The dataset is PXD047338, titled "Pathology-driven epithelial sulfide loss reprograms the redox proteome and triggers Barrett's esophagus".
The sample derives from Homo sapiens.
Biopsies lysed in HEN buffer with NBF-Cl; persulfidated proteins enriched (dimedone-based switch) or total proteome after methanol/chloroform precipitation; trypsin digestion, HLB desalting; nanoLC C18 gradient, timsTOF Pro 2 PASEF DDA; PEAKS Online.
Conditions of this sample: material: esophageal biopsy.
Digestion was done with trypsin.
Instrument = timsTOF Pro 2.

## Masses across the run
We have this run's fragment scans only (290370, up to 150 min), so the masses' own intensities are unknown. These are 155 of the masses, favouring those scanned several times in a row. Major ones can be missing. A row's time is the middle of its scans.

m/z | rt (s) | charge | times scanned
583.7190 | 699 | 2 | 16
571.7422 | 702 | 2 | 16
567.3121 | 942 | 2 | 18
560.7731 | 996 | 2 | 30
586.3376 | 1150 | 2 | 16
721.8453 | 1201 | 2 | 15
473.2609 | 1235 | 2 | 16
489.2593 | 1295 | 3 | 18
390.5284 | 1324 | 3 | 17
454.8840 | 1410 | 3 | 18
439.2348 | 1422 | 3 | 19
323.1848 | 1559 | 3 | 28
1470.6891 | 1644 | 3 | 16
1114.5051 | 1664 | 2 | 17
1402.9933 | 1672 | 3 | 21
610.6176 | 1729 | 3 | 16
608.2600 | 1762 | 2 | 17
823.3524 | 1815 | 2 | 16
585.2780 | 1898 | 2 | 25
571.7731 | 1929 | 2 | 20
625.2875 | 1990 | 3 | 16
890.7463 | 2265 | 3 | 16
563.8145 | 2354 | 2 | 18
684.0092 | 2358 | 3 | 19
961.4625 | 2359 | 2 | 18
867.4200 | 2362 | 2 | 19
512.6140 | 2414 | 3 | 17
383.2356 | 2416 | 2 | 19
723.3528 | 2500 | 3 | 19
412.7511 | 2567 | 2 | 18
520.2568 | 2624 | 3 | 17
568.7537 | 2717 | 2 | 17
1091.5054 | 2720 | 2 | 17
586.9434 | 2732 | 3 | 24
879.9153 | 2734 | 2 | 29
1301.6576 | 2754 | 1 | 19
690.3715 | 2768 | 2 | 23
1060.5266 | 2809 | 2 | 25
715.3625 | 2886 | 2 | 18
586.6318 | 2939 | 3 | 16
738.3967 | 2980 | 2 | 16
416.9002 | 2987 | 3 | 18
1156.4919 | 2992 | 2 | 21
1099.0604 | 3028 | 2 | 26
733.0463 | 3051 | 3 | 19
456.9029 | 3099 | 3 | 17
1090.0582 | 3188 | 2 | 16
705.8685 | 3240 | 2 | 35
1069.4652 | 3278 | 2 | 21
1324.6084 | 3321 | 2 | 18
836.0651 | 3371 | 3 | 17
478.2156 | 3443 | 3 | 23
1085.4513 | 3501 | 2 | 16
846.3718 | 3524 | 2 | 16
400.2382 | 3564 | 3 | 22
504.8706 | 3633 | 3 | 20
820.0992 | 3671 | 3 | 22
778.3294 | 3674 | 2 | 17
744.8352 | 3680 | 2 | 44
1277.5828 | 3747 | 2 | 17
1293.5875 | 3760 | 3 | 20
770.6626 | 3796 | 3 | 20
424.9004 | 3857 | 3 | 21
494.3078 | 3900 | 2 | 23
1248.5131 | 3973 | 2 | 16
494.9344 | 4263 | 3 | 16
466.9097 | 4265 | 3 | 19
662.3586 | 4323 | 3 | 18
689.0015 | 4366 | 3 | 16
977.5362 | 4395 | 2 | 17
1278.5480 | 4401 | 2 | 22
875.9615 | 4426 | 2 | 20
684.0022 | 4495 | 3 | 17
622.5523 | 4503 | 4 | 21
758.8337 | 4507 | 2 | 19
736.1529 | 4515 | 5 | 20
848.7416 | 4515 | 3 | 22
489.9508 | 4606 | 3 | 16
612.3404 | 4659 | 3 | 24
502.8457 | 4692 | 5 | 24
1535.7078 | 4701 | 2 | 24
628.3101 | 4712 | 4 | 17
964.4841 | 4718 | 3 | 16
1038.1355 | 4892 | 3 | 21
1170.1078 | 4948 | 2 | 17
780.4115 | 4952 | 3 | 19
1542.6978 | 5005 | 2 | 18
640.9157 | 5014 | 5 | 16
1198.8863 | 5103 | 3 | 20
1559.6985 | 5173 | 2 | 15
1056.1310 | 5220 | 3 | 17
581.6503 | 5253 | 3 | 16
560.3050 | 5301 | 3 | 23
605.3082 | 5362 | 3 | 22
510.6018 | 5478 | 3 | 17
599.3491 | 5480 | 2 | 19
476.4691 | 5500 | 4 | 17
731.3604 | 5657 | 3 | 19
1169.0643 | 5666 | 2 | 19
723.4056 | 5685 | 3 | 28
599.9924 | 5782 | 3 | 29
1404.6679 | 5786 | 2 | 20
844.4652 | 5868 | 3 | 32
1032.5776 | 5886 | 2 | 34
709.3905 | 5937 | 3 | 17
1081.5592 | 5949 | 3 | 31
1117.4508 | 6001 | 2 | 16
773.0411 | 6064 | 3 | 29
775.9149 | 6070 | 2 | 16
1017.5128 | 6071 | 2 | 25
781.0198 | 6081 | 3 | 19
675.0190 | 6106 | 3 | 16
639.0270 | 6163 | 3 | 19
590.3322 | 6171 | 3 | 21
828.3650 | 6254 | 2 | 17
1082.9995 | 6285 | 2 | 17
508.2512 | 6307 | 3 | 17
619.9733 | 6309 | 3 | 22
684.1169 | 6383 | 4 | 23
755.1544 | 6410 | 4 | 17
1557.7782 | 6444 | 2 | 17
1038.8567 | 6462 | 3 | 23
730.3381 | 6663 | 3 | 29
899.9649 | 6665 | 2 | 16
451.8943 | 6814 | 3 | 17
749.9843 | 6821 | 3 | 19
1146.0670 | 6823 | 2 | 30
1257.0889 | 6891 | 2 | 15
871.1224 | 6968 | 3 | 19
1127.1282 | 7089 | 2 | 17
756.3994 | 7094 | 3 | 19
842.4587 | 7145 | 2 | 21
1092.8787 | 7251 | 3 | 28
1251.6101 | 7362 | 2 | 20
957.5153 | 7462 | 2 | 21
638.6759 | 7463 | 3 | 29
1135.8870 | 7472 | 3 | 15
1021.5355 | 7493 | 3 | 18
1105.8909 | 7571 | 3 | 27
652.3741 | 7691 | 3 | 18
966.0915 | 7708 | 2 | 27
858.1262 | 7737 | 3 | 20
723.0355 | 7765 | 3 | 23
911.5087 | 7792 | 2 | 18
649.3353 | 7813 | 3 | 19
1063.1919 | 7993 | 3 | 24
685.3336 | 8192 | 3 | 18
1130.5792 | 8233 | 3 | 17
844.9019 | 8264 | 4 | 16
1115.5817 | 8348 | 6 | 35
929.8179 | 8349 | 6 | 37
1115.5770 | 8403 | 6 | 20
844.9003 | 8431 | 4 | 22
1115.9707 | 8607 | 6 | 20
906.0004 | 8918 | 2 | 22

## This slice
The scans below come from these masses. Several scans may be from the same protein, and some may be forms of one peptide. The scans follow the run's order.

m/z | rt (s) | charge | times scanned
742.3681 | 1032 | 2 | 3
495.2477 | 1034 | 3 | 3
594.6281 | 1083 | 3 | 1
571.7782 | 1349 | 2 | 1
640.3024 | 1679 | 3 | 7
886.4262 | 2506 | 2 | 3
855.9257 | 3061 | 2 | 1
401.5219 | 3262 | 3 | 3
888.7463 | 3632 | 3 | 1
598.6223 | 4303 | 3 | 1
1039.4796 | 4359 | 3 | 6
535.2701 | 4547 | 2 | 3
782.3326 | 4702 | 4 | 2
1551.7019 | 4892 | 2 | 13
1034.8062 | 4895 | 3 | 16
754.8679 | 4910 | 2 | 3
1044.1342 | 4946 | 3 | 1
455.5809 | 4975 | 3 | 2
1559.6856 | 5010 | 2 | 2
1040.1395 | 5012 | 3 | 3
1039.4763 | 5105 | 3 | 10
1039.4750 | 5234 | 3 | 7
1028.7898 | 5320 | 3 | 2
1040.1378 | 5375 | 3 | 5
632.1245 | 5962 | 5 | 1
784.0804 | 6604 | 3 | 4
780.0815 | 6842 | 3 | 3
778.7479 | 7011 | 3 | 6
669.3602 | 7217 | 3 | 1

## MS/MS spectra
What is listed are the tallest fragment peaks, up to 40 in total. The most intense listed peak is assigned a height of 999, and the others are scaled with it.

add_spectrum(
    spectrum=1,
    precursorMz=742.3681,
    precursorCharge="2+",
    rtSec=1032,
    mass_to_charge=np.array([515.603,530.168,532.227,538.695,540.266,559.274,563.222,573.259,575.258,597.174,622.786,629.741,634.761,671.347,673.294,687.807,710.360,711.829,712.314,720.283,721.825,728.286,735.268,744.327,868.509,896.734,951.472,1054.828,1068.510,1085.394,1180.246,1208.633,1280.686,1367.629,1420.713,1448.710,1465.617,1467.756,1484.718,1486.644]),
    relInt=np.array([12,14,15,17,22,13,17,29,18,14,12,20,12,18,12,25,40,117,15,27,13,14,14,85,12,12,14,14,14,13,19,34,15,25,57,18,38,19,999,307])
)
Hits: not identified

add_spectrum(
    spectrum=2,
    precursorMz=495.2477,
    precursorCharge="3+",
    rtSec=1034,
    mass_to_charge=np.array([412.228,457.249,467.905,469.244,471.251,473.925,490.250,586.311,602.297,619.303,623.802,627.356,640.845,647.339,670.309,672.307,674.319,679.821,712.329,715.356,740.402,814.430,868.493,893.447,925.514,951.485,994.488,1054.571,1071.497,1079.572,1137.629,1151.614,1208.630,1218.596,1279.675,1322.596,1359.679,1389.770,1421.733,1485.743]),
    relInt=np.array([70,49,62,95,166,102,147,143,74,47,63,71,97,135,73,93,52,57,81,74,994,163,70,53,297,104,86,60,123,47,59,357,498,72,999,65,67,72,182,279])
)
Hits: {"GM(ox)AGPEGKP(ox)GLQGPR": 0.85}
Source protein: Collagen alpha-1(VII) chain (COL7A1, Q02388)
Peak annotations:
457.249: y4
627.356: y6
740.402: y7
868.493: y8
925.514: y9
1054.571: y10
1151.614: y11
1208.630: y12
1279.675: y13

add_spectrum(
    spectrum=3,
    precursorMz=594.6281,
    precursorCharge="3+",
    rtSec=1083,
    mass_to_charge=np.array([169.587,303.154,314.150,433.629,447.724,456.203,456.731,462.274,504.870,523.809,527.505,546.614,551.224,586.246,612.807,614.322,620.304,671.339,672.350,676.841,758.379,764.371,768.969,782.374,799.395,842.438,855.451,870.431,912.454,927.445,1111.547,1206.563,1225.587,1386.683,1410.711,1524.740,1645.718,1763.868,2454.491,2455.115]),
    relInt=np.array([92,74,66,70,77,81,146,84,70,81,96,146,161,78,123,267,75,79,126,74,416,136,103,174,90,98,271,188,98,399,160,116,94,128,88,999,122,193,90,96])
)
Hits: {"SGLDGKP(ox)GAAGPSGPNGAAGK": 0.75}
Source protein: Collagen alpha-1(VII) chain (COL7A1, Q02388), if the peptide is right
Peak annotations:
447.724: y11-H2O^2
456.731: y11^2
546.614: y19^3
612.807: y15^2
614.322: y7
671.339: b7
676.841: y16^2
758.379: y9
782.374: b9-NH3
799.395: b9
842.438: a10
870.431: b10
912.454: y11
927.445: b11
1111.547: b13
1524.740: y18

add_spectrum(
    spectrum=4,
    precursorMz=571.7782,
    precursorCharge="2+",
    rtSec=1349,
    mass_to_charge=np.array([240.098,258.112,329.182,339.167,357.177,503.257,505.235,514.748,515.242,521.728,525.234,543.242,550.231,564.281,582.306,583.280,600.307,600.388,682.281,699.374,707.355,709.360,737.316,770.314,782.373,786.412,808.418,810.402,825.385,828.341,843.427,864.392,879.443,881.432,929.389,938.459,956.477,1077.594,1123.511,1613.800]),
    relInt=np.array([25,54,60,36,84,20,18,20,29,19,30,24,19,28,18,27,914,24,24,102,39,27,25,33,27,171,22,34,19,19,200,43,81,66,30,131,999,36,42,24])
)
Hits: {"GEP(ox)GSVPNVDR": 0.90}
Source protein: Collagen alpha-1(VII) chain (COL7A1, Q02388)
Peak annotations:
357.177: int. P(ox)GSV
503.257: y4
515.242: a6
525.234: b6-H2O
543.242: b6
582.306: y5-H2O
583.280: y5-NH3
600.307: y5
699.374: y6
737.316: b8-NH3
786.412: y7
843.427: y8
938.459: y9-H2O
956.477: y9

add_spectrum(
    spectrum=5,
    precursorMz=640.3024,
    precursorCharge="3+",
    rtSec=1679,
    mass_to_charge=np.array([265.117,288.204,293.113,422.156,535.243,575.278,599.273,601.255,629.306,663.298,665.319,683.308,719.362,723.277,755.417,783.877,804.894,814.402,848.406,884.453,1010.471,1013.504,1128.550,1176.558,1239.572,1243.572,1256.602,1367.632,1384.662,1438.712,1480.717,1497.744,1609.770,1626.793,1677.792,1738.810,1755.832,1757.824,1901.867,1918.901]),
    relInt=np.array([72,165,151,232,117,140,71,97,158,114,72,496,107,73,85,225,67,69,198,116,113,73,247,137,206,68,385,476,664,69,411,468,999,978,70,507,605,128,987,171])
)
Hits: unidentified

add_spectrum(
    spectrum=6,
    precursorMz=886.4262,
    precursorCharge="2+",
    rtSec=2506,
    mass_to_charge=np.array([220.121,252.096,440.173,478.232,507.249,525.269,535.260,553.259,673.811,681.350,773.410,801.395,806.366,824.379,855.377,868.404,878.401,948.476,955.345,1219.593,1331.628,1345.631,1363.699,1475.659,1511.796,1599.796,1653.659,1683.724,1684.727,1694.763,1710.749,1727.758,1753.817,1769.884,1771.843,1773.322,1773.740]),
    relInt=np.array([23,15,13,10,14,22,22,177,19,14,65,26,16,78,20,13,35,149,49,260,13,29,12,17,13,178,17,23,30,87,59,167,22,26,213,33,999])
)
Hits: {"DGPP(ox)GLP(ox)GTP(ox)GPP(ox)GPP(ox)GPK": 0.30}
Source protein: Collagen alpha-1(VII) chain (COL7A1, Q02388), if the peptide is right
Peak annotations:
252.096: b3-H2O
440.173: b5
478.232: int. PP(ox)GPP(ox)
525.269: y11^2
553.259: b6
681.350: y7
806.366: b9-H2O
824.379: b9
948.476: y10
1219.593: y13
1599.796: y17
1771.843: prec

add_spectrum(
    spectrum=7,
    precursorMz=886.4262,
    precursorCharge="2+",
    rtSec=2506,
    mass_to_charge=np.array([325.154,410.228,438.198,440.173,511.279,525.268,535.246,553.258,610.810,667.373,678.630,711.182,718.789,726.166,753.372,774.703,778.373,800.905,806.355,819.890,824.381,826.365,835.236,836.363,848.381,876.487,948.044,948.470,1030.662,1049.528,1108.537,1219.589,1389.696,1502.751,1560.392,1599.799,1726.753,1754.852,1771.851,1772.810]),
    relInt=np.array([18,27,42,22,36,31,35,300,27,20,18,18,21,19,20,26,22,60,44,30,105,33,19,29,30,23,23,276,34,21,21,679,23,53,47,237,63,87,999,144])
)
Hits: {"DGPP(ox)GLP(ox)GTP(ox)GPP(ox)GPP(ox)GPK": 0.30}
Source protein: Collagen alpha-1(VII) chain (COL7A1, Q02388), if the peptide is right
Peak annotations:
438.198: int. P(ox)GPP(ox)G
440.173: b5
511.279: y5
525.268: y11^2
535.246: b6-H2O
553.258: b6
806.355: b9-H2O
824.381: b9
948.470: y10
1049.528: y11
1219.589: y13
1389.696: y15
1502.751: y16
1599.799: y17
1771.851: prec

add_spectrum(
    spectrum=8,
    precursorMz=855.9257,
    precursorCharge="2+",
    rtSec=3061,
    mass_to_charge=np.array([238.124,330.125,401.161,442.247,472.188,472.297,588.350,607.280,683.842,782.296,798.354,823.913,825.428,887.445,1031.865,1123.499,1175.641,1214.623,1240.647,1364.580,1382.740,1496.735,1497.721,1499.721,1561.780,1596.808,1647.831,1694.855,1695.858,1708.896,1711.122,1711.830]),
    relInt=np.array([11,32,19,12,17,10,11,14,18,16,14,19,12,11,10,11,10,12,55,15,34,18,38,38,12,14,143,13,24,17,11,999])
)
Hits: {"DVDAAYM(ox)NKVELQAK": 0.65, "DVDAAFM(diox)NKVELQAK": 0.05}
Another sequence also explains some of the peaks.
Source protein: Keratin, type II cytoskeletal 6A (KRT6A, P02538) (or a close relative), a common contaminant, if the peptide is right
Peak annotations for the first candidate:
330.125: b3
401.161: b4
782.296: b7
823.913: prec-CH4SO^2
1123.499: b10
1496.735: y13

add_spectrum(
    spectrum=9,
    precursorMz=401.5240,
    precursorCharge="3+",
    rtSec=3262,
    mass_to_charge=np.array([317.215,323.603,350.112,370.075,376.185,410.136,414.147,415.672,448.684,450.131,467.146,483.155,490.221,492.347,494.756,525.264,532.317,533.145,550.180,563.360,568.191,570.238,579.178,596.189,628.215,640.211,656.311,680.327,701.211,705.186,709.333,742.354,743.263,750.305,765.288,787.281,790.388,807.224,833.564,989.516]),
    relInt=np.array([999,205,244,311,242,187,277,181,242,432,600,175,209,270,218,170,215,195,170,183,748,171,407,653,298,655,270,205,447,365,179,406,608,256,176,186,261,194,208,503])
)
Hits: not identified

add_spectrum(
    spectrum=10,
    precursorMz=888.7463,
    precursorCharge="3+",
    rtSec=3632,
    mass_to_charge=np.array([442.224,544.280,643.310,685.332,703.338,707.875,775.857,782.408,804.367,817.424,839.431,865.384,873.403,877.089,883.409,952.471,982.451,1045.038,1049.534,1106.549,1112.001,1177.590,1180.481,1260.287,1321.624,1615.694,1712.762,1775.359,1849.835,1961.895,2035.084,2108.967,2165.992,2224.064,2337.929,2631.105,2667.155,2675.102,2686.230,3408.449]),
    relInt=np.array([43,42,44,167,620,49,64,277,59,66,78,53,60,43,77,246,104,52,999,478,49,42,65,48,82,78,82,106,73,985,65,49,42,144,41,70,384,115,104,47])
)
Hits: {"GTP(ox)GIGGFP(ox)GPSGNDGSAGPP(ox)GPP(ox)GSVGPR": 0.35}
Source protein: Collagen alpha-1(VII) chain (COL7A1, Q02388), if the peptide is right
Peak annotations:
442.224: b5
685.332: b8-H2O
703.338: b8
775.857: y17^2
782.408: y8
804.367: y18^2
839.431: y9
873.403: b10
952.471: y10
1049.534: y11
1106.549: y12
1112.001: y25^2
1177.590: y13
1321.624: y15
1615.694: b19
1712.762: b20
1961.895: y22
2108.967: y23
2165.992: y24

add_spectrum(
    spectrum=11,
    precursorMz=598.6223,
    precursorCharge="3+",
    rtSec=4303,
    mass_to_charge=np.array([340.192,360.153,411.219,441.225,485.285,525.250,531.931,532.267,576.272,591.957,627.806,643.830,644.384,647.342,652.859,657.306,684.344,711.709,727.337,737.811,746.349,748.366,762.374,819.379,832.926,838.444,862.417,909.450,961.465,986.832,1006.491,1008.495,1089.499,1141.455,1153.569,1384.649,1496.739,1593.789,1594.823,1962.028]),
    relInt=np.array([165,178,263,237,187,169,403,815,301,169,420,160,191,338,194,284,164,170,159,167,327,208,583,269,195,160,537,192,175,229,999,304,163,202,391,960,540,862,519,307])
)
Hits: {"AEPLETFPFDQSKER": 0.99}
Source protein: Sulfide:quinone oxidoreductase, mitochondrial (SQOR, Q9Y6N5)
Peak annotations:
360.153: int. PFD
411.219: b4
531.931: y13^3
627.806: y10^2
647.342: y5
762.374: y6
909.450: y7
1006.491: y8
1153.569: y9
1496.739: y12
1593.789: y13

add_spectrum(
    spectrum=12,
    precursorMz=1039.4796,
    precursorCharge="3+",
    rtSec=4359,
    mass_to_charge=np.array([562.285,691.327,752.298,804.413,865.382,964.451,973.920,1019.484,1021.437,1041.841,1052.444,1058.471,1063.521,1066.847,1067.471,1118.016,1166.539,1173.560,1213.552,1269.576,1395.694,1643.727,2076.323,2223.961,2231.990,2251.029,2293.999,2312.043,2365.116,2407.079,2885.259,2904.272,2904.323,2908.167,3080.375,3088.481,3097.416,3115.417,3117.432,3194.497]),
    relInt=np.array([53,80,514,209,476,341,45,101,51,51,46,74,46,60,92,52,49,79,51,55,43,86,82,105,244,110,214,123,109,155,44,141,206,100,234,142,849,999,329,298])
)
Hits: {"TLYEME(me)LSQMQSHASDTSVVLSM(ox)DNNR": 0.10, "TLYE(me)MELSQMQSHASDTSVVLSM(ox)DNNR": 0.10, "TLYEMELSQMQSHASD(me)TSVVLSM(ox)DNNR": 0.10}
The doubt is over which residue is modified.
Source protein: Keratin, type II cytoskeletal 2 oral (KRT76, Q01546) (or a close relative), a common contaminant, if the peptide is right
Peak annotations for the first candidate:
752.298: y6
865.382: y7
964.451: y8
1063.521: y9
2365.116: b21
2885.259: y25-NH3

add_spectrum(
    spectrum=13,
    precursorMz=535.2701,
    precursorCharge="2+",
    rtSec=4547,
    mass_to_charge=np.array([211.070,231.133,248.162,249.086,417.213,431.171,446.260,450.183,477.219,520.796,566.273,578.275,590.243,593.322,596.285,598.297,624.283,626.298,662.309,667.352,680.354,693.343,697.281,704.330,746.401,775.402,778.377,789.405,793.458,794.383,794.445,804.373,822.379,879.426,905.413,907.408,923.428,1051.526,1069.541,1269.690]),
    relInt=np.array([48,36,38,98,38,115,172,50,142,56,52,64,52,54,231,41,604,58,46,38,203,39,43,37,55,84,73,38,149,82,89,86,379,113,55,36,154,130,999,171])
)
Hits: unidentified

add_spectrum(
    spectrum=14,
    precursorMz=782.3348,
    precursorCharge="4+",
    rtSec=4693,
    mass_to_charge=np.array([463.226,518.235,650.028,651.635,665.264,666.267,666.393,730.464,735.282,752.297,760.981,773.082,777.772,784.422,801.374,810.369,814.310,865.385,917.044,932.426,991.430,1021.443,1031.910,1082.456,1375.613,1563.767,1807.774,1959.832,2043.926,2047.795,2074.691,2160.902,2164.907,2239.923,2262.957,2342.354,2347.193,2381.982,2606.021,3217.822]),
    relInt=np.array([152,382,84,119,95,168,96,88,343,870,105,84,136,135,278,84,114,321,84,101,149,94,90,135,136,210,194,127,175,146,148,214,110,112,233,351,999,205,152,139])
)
Hits: {"TLYEMELSQMQSHASDTSVVLSM(ox)DNNR, carrying an aluminium ion in place of three protons (+23.958 Da) at an undetermined site": 0.40}
Source protein: Keratin, type II cytoskeletal 2 oral (KRT76, Q01546) (or a close relative), a common contaminant, if the peptide is right
Peak annotations:
518.235: y4
665.264: y5
735.282: y6-NH3
752.297: y6
865.385: y7
917.044: y24^3

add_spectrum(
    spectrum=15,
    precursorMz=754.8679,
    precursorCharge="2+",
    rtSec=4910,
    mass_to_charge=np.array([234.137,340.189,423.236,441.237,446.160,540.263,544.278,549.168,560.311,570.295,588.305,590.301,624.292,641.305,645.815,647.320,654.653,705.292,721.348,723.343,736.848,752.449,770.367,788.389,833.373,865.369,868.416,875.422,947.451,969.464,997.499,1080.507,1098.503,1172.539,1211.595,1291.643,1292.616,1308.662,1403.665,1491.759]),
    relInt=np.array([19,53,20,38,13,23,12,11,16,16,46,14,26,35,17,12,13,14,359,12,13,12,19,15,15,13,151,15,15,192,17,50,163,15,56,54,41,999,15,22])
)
Hits: {"AEPLETFPFDQSK": 0.99}
Source protein: Sulfide:quinone oxidoreductase, mitochondrial (SQOR, Q9Y6N5)
Peak annotations:
540.263: b5
624.292: y5
641.305: b6
645.815: y11-H2O^2
721.348: y6
770.367: b7-H2O
788.389: b7
868.416: y7
969.464: y8
1080.507: y9-H2O
1098.503: y9
1211.595: y10
1291.643: y11-NH3
1308.662: y11

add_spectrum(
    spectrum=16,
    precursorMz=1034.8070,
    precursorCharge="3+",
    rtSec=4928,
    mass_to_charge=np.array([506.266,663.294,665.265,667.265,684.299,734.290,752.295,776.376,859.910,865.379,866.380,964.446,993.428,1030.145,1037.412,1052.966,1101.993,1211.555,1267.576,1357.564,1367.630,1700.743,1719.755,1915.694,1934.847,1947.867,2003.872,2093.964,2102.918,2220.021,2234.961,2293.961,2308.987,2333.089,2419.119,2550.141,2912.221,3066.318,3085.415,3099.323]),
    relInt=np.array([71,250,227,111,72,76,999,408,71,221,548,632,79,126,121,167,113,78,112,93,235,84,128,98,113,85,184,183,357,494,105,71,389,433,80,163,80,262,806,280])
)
Hits: {"TLYEMELSQMQSHASDTSVVLSM(ox)DNNR": 0.60}
Source protein: Keratin, type II cytoskeletal 2 oral (KRT76, Q01546) (or a close relative), a common contaminant, if the peptide is right
Peak annotations:
665.265: y5
734.290: y6-H2O
752.295: y6
865.379: y7
866.380: y16-NH3^2
964.446: y8
1719.755: b15-NH3
1934.847: b17-H2O
2220.021: b20-H2O
2333.089: b21-H2O

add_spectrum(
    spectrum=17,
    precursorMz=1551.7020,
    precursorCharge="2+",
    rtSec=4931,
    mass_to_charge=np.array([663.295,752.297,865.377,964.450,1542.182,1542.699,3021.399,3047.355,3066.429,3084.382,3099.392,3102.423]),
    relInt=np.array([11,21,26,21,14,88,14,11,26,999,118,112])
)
Hits: {"TLYEMELSQMQSHASDTSVVLSM(ox)DNNR": 0.60}
Source protein: Keratin, type II cytoskeletal 2 oral (KRT76, Q01546) (or a close relative), a common contaminant, if the peptide is right
Peak annotations:
752.297: y6
865.377: y7
964.450: y8
1542.699: prec-H2O^2

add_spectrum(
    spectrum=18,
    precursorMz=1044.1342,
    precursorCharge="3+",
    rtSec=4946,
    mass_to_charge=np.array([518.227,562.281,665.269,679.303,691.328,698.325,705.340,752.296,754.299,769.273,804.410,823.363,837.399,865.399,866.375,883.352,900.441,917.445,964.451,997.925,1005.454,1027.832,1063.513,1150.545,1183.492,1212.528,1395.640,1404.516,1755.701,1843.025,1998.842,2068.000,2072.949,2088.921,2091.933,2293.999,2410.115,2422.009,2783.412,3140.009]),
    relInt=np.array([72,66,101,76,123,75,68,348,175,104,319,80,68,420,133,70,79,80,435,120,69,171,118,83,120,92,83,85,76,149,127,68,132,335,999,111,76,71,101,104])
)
Hits: {"TLYEMELSQMQSHASDT(fo)SVVLSM(ox)DNNR": 0.05, "(fo)-TLYEMELSQMQSHASDTSVVLSM(ox)DNNR": 0.05, "T(fo)LYEMELSQMQSHASDTSVVLSM(ox)DNNR": 0.05, "TLYEMELSQMQSHAS(fo)DTSVVLSM(ox)DNNR": 0.05}
The doubt is over which residue is modified.
Source protein: Keratin, type II cytoskeletal 2 oral (KRT76, Q01546) (or a close relative), a common contaminant, if the peptide is right
Peak annotations for the first candidate:
518.227: y4
665.269: y5
752.296: y6
865.399: y7
964.451: y8
1063.513: y9
1150.545: y10

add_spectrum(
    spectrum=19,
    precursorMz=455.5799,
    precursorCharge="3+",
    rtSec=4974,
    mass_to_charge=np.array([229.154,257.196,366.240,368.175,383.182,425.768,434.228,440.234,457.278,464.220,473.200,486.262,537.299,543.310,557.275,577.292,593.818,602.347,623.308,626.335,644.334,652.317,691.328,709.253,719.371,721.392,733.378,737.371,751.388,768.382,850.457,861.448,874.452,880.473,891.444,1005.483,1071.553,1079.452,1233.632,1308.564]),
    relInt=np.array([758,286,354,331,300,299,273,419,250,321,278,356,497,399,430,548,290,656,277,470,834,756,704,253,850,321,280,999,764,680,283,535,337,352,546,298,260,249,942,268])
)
Hits: none found

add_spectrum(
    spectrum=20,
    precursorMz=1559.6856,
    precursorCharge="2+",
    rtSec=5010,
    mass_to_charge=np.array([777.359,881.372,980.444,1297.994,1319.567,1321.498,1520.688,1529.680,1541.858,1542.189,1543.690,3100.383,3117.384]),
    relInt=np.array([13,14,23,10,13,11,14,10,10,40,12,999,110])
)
Hits: {"TLYEMELSQMQSHASDTSVVLSM(diox)DNNR": 0.35}
Source protein: Keratin, type II cytoskeletal 2 oral (KRT76, Q01546) (or a close relative), a common contaminant, if the peptide is right
Peak annotations:
881.372: y7
980.444: y8

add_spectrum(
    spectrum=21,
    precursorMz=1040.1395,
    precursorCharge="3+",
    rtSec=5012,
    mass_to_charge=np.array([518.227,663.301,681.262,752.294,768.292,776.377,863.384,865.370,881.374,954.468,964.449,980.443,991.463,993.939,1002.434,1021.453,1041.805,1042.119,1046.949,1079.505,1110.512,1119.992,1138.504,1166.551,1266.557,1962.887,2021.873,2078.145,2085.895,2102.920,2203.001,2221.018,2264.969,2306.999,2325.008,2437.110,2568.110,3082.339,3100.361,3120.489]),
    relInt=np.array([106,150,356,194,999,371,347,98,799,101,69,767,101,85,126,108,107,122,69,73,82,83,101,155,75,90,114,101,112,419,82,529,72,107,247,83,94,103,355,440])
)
Hits: {"TLYEMELSQMQSHASDTSVVLSM(diox)DNNR": 0.40}
Source protein: Keratin, type II cytoskeletal 2 oral (KRT76, Q01546) (or a close relative), a common contaminant, if the peptide is right
Peak annotations:
518.227: y4
681.262: y5
768.292: y6
863.384: y7-H2O
881.374: y7
980.443: y8
1079.505: y9
1110.512: b20-H2O^2
1119.992: y20^2
1166.551: y10
2021.873: b18-H2O
2221.018: b20-NH3

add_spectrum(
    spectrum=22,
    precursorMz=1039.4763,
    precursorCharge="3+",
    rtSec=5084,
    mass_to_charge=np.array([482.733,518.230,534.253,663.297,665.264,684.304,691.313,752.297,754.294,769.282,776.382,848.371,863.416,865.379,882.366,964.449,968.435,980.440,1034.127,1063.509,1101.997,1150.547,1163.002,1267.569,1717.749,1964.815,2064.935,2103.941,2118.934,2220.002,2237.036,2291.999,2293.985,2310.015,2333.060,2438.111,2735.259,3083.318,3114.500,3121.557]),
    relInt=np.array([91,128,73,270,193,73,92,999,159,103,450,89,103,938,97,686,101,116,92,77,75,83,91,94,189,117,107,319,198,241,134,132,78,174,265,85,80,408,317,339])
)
Hits: none found

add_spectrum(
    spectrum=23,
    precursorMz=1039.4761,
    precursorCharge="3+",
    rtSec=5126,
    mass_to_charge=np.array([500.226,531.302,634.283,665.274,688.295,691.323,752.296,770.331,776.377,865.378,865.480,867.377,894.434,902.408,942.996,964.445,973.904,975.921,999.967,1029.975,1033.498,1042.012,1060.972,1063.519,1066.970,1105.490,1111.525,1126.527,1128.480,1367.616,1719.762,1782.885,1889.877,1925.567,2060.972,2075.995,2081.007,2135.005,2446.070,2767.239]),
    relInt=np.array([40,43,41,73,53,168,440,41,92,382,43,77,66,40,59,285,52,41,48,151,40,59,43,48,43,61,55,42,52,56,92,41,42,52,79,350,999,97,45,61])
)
Hits: {"TLYE(me)MELSQMQSHASDTSVVLSM(ox)DNNR": 0.25, "TLYEME(me)LSQMQSHASDTSVVLSM(ox)DNNR": 0.10}
The doubt is over which residue is modified.
Source protein: Keratin, type II cytoskeletal 2 oral (KRT76, Q01546) (or a close relative), a common contaminant, if the peptide is right
Peak annotations for the first candidate:
500.226: y4-H2O
634.283: b5-H2O
665.274: y5
752.296: y6
865.378: y7
867.377: b15-NH3^2
894.434: b7
964.445: y8
1063.519: y9
1126.527: b20^2

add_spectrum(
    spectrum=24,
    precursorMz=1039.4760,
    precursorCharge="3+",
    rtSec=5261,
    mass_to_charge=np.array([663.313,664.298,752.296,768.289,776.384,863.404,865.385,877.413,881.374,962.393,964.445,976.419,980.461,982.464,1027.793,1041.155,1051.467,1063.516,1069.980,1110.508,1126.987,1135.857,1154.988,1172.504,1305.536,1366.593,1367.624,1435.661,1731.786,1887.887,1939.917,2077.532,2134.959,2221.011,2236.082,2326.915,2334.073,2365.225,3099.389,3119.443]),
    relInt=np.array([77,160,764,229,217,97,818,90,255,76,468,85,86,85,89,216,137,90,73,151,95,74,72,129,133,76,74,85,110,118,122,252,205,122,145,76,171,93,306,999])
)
Hits: none found

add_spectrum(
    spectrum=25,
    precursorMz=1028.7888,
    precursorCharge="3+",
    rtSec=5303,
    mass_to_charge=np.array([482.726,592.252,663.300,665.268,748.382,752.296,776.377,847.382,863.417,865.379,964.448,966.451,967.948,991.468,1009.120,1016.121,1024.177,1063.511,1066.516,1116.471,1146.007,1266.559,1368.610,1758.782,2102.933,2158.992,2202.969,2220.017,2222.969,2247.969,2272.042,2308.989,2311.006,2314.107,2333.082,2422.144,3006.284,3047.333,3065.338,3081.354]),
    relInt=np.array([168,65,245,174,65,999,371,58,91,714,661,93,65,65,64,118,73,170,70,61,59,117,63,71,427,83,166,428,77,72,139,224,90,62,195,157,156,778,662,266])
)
Hits: unknown

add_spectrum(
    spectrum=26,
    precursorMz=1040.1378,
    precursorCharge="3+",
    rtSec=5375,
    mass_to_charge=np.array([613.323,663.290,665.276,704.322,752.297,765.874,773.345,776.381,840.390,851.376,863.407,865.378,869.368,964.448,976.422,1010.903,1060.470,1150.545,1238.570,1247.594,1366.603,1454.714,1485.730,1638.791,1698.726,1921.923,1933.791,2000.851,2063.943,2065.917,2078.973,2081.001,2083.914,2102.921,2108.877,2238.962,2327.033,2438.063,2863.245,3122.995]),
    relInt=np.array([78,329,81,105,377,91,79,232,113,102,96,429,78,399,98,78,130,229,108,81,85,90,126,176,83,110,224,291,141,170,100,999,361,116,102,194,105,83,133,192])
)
Hits: {"MFFDAELSQMQTHVSDTSVVLSM(ox)DNNR": 0.35, "TLYEMELSQM(ox)QSHASDTSVVLSM(ox)DNNR": 0.20, "TLYEM(ox)ELSQMQSHASDTSVVLSM(ox)DNNR": 0.05}
Source protein: Keratin, type II cytoskeletal 5 (KRT5, P13647) (or a close relative), a common contaminant, if the peptide is right
Peak annotations for the first candidate:
752.297: y6
865.378: y7
964.448: y8
1150.545: y10

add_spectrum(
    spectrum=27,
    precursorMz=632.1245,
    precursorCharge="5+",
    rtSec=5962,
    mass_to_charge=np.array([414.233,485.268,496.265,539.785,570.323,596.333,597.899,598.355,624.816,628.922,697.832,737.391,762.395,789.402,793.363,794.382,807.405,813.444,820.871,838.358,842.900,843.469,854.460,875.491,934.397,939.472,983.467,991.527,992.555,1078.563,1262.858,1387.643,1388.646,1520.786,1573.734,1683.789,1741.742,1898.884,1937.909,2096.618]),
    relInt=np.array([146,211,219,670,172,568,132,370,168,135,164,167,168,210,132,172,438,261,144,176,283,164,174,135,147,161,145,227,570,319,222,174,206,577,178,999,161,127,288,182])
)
Hits: {"KVADALTNAVAH(ox)VDDM(ox)PNALSALSDLHAHK": 0.35}
Source protein: Hemoglobin subunit alpha (HBA1, P69905) (or a close relative), if the peptide is right
Peak annotations:
414.233: b4
485.268: b5
496.265: y9^2
539.785: y10^2
596.333: y11^2
598.355: b6
737.391: y14^2
789.402: y7-H2O
807.405: y7
813.444: b8
983.467: b19^2
991.527: y9
1078.563: y10
1683.789: b16

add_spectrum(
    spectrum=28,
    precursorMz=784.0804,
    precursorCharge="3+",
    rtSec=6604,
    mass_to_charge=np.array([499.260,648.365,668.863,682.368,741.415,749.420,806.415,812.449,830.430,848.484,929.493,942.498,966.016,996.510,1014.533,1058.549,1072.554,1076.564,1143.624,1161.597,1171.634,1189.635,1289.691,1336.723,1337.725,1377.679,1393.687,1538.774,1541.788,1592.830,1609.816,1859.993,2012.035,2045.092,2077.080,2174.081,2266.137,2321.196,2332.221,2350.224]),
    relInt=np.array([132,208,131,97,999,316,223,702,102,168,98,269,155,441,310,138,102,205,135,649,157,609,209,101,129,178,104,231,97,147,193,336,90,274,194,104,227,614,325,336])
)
Hits: {"ESKKEDLVFIFW(ox)APESAPLK": 0.40}
Source protein: Cofilin-1 (CFL1, P23528) (or a close relative), if the peptide is right
Peak annotations:
499.260: y9-NH3^2
668.863: b11^2
741.415: y7
812.449: y8
830.430: b7
929.493: b8
996.510: y9-H2O
1014.533: y9
1058.549: b9-H2O
1076.564: b9
1161.597: y10
1171.634: b10-H2O
1189.635: b10
1336.723: b11
1337.725: b11 iso1
1538.774: b12
1592.830: b13-NH3
1609.816: b13
1859.993: y16-H2O
2350.224: prec

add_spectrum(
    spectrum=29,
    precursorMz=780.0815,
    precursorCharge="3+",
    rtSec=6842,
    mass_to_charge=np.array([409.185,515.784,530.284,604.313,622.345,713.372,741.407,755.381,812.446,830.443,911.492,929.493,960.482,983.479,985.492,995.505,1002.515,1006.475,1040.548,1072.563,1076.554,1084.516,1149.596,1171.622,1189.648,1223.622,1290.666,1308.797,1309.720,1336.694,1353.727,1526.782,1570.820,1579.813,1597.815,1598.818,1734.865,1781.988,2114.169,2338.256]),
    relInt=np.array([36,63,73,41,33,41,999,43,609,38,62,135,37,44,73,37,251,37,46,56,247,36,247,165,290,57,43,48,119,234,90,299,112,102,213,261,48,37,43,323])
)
Hits: {"ESKKEDLVFIFW(kyn)APESAPLK": 0.40}
Source protein: Cofilin-1 (CFL1, P23528) (or a close relative), if the peptide is right
Peak annotations:
409.185: int. FW(kyn)A
741.407: y7
755.381: b12-NH3^2
812.446: y8
911.492: b8-H2O
929.493: b8
985.492: y9-NH3
1002.515: y9
1076.554: b9
1149.596: y10
1171.622: b10-H2O
1189.648: b10
1336.694: b11
1526.782: b12
1579.813: b13-H2O
1597.815: b13
1598.818: b13 iso1

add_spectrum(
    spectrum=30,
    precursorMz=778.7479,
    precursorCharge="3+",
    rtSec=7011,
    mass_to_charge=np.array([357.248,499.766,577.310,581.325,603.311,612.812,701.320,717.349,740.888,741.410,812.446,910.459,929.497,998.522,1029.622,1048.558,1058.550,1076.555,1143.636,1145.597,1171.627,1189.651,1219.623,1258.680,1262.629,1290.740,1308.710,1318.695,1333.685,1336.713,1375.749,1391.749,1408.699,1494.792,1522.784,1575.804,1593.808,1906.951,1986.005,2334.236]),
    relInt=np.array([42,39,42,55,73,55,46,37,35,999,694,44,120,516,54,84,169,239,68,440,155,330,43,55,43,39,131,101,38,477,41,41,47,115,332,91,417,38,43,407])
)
Hits: {"ESKKEDLVFIFWAPESAPLK": 0.99}
Source protein: Cofilin-1 (CFL1, P23528) (or a close relative)
Peak annotations:
357.248: y3
499.766: y9^2
717.349: b6
741.410: y7
812.446: y8
910.459: b15^2
929.497: b8
998.522: y9
1048.558: a9
1058.550: b9-H2O
1076.555: b9
1145.597: y10
1171.627: b10-H2O
1189.651: b10
1258.680: y11
1308.710: a11
1318.695: b11-H2O
1336.713: b11
1494.792: a12
1522.784: b12
1575.804: b13-H2O
1593.808: b13
1906.951: b16
2334.236: prec

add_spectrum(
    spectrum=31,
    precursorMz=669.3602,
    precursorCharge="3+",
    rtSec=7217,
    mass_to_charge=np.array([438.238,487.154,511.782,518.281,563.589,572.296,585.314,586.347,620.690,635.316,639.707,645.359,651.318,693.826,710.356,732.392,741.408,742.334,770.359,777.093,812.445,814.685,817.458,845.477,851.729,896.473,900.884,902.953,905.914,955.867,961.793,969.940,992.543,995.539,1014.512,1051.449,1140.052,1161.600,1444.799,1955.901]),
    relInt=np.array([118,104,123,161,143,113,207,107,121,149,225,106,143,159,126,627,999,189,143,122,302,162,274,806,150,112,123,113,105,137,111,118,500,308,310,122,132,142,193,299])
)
Hits: {"KEDLVFIFW(ox)APESAPLK": 0.40}
Source protein: Cofilin-1 (CFL1, P23528) (or a close relative), if the peptide is right
Peak annotations:
572.296: y10-H2O^2
585.314: b5
732.392: b6
741.408: y7
812.445: y8
817.458: y14^2
845.477: b7
992.543: b8
1014.512: y9
1161.600: y10

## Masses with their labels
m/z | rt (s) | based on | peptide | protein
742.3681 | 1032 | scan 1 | unknown | -
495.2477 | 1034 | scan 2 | GM(ox)AGPEGKP(ox)GLQGPR | COL7A1
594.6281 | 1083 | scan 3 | SGLDGKP(ox)GAAGPSGPNGAAGK (uncertain) | COL7A1, if the peptide is right
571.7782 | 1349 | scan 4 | GEP(ox)GSVPNVDR | COL7A1
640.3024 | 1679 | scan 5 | unknown | -
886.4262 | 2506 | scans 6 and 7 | DGPP(ox)GLP(ox)GTP(ox)GPP(ox)GPP(ox)GPK (only a guess) | COL7A1, if the peptide is right
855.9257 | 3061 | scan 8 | DVDAAYM(ox)NKVELQAK (uncertain) | KRT6A (or a close relative), a contaminant, if the peptide is right
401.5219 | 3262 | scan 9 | unknown | -
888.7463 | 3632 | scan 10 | GTP(ox)GIGGFP(ox)GPSGNDGSAGPP(ox)GPP(ox)GSVGPR (only a guess) | COL7A1, if the peptide is right
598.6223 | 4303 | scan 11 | AEPLETFPFDQSKER | SQOR
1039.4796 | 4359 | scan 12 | TLYEME(me)LSQMQSHASDTSVVLSM(ox)DNNR (only a guess) | KRT76 (or a close relative), a contaminant, if the peptide is right
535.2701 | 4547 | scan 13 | unknown | -
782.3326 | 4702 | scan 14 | TLYEMELSQMQSHASDTSVVLSM(ox)DNNR with an aluminium ion in place of three protons (+23.958 Da) (unlocalised) (only a guess) | KRT76 (or a close relative), a contaminant, if the peptide is right
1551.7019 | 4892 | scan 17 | TLYEMELSQMQSHASDTSVVLSM(ox)DNNR (uncertain) | KRT76 (or a close relative), a contaminant, if the peptide is right
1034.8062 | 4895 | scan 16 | TLYEMELSQMQSHASDTSVVLSM(ox)DNNR (uncertain) | KRT76 (or a close relative), a contaminant, if the peptide is right
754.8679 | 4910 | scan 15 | AEPLETFPFDQSK | SQOR
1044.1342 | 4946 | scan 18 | TLYEMELSQMQSHASDT(fo)SVVLSM(ox)DNNR (only a guess) | KRT76 (or a close relative), a contaminant, if the peptide is right
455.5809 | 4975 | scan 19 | unknown | -
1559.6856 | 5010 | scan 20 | TLYEMELSQMQSHASDTSVVLSM(diox)DNNR (only a guess) | KRT76 (or a close relative), a contaminant, if the peptide is right
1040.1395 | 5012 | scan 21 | TLYEMELSQMQSHASDTSVVLSM(diox)DNNR (only a guess) | KRT76 (or a close relative), a contaminant, if the peptide is right
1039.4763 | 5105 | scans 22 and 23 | TLYE(me)MELSQMQSHASDTSVVLSM(ox)DNNR (only a guess) | KRT76 (or a close relative), a contaminant, if the peptide is right
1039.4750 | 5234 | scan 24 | unknown | -
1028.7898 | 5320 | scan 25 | unknown | -
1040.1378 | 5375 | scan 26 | MFFDAELSQMQTHVSDTSVVLSM(ox)DNNR (only a guess) | KRT5 (or a close relative), a contaminant, if the peptide is right
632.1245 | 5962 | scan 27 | KVADALTNAVAH(ox)VDDM(ox)PNALSALSDLHAHK (only a guess) | HBA1 (or a close relative), if the peptide is right
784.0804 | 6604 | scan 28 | ESKKEDLVFIFW(ox)APESAPLK (only a guess) | CFL1 (or a close relative), if the peptide is right
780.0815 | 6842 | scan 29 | ESKKEDLVFIFW(kyn)APESAPLK (only a guess) | CFL1 (or a close relative), if the peptide is right
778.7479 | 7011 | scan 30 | ESKKEDLVFIFWAPESAPLK | CFL1 (or a close relative)
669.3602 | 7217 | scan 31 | KEDLVFIFW(ox)APESAPLK (only a guess) | CFL1 (or a close relative), if the peptide is right

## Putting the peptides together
- Scans 2 and 4: 2 peptides of Collagen alpha-1(VII) chain (COL7A1, Q02388). These scans cover residues 1934-1944 and 2159-2173 of its 2944 residues. Scans 3, 6, 7 and 10 may belong here too.
- Scans 11 and 15: 2 peptides of Sulfide:quinone oxidoreductase, mitochondrial (SQOR, Q9Y6N5). These scans cover residues 397-411 of its 450 residues.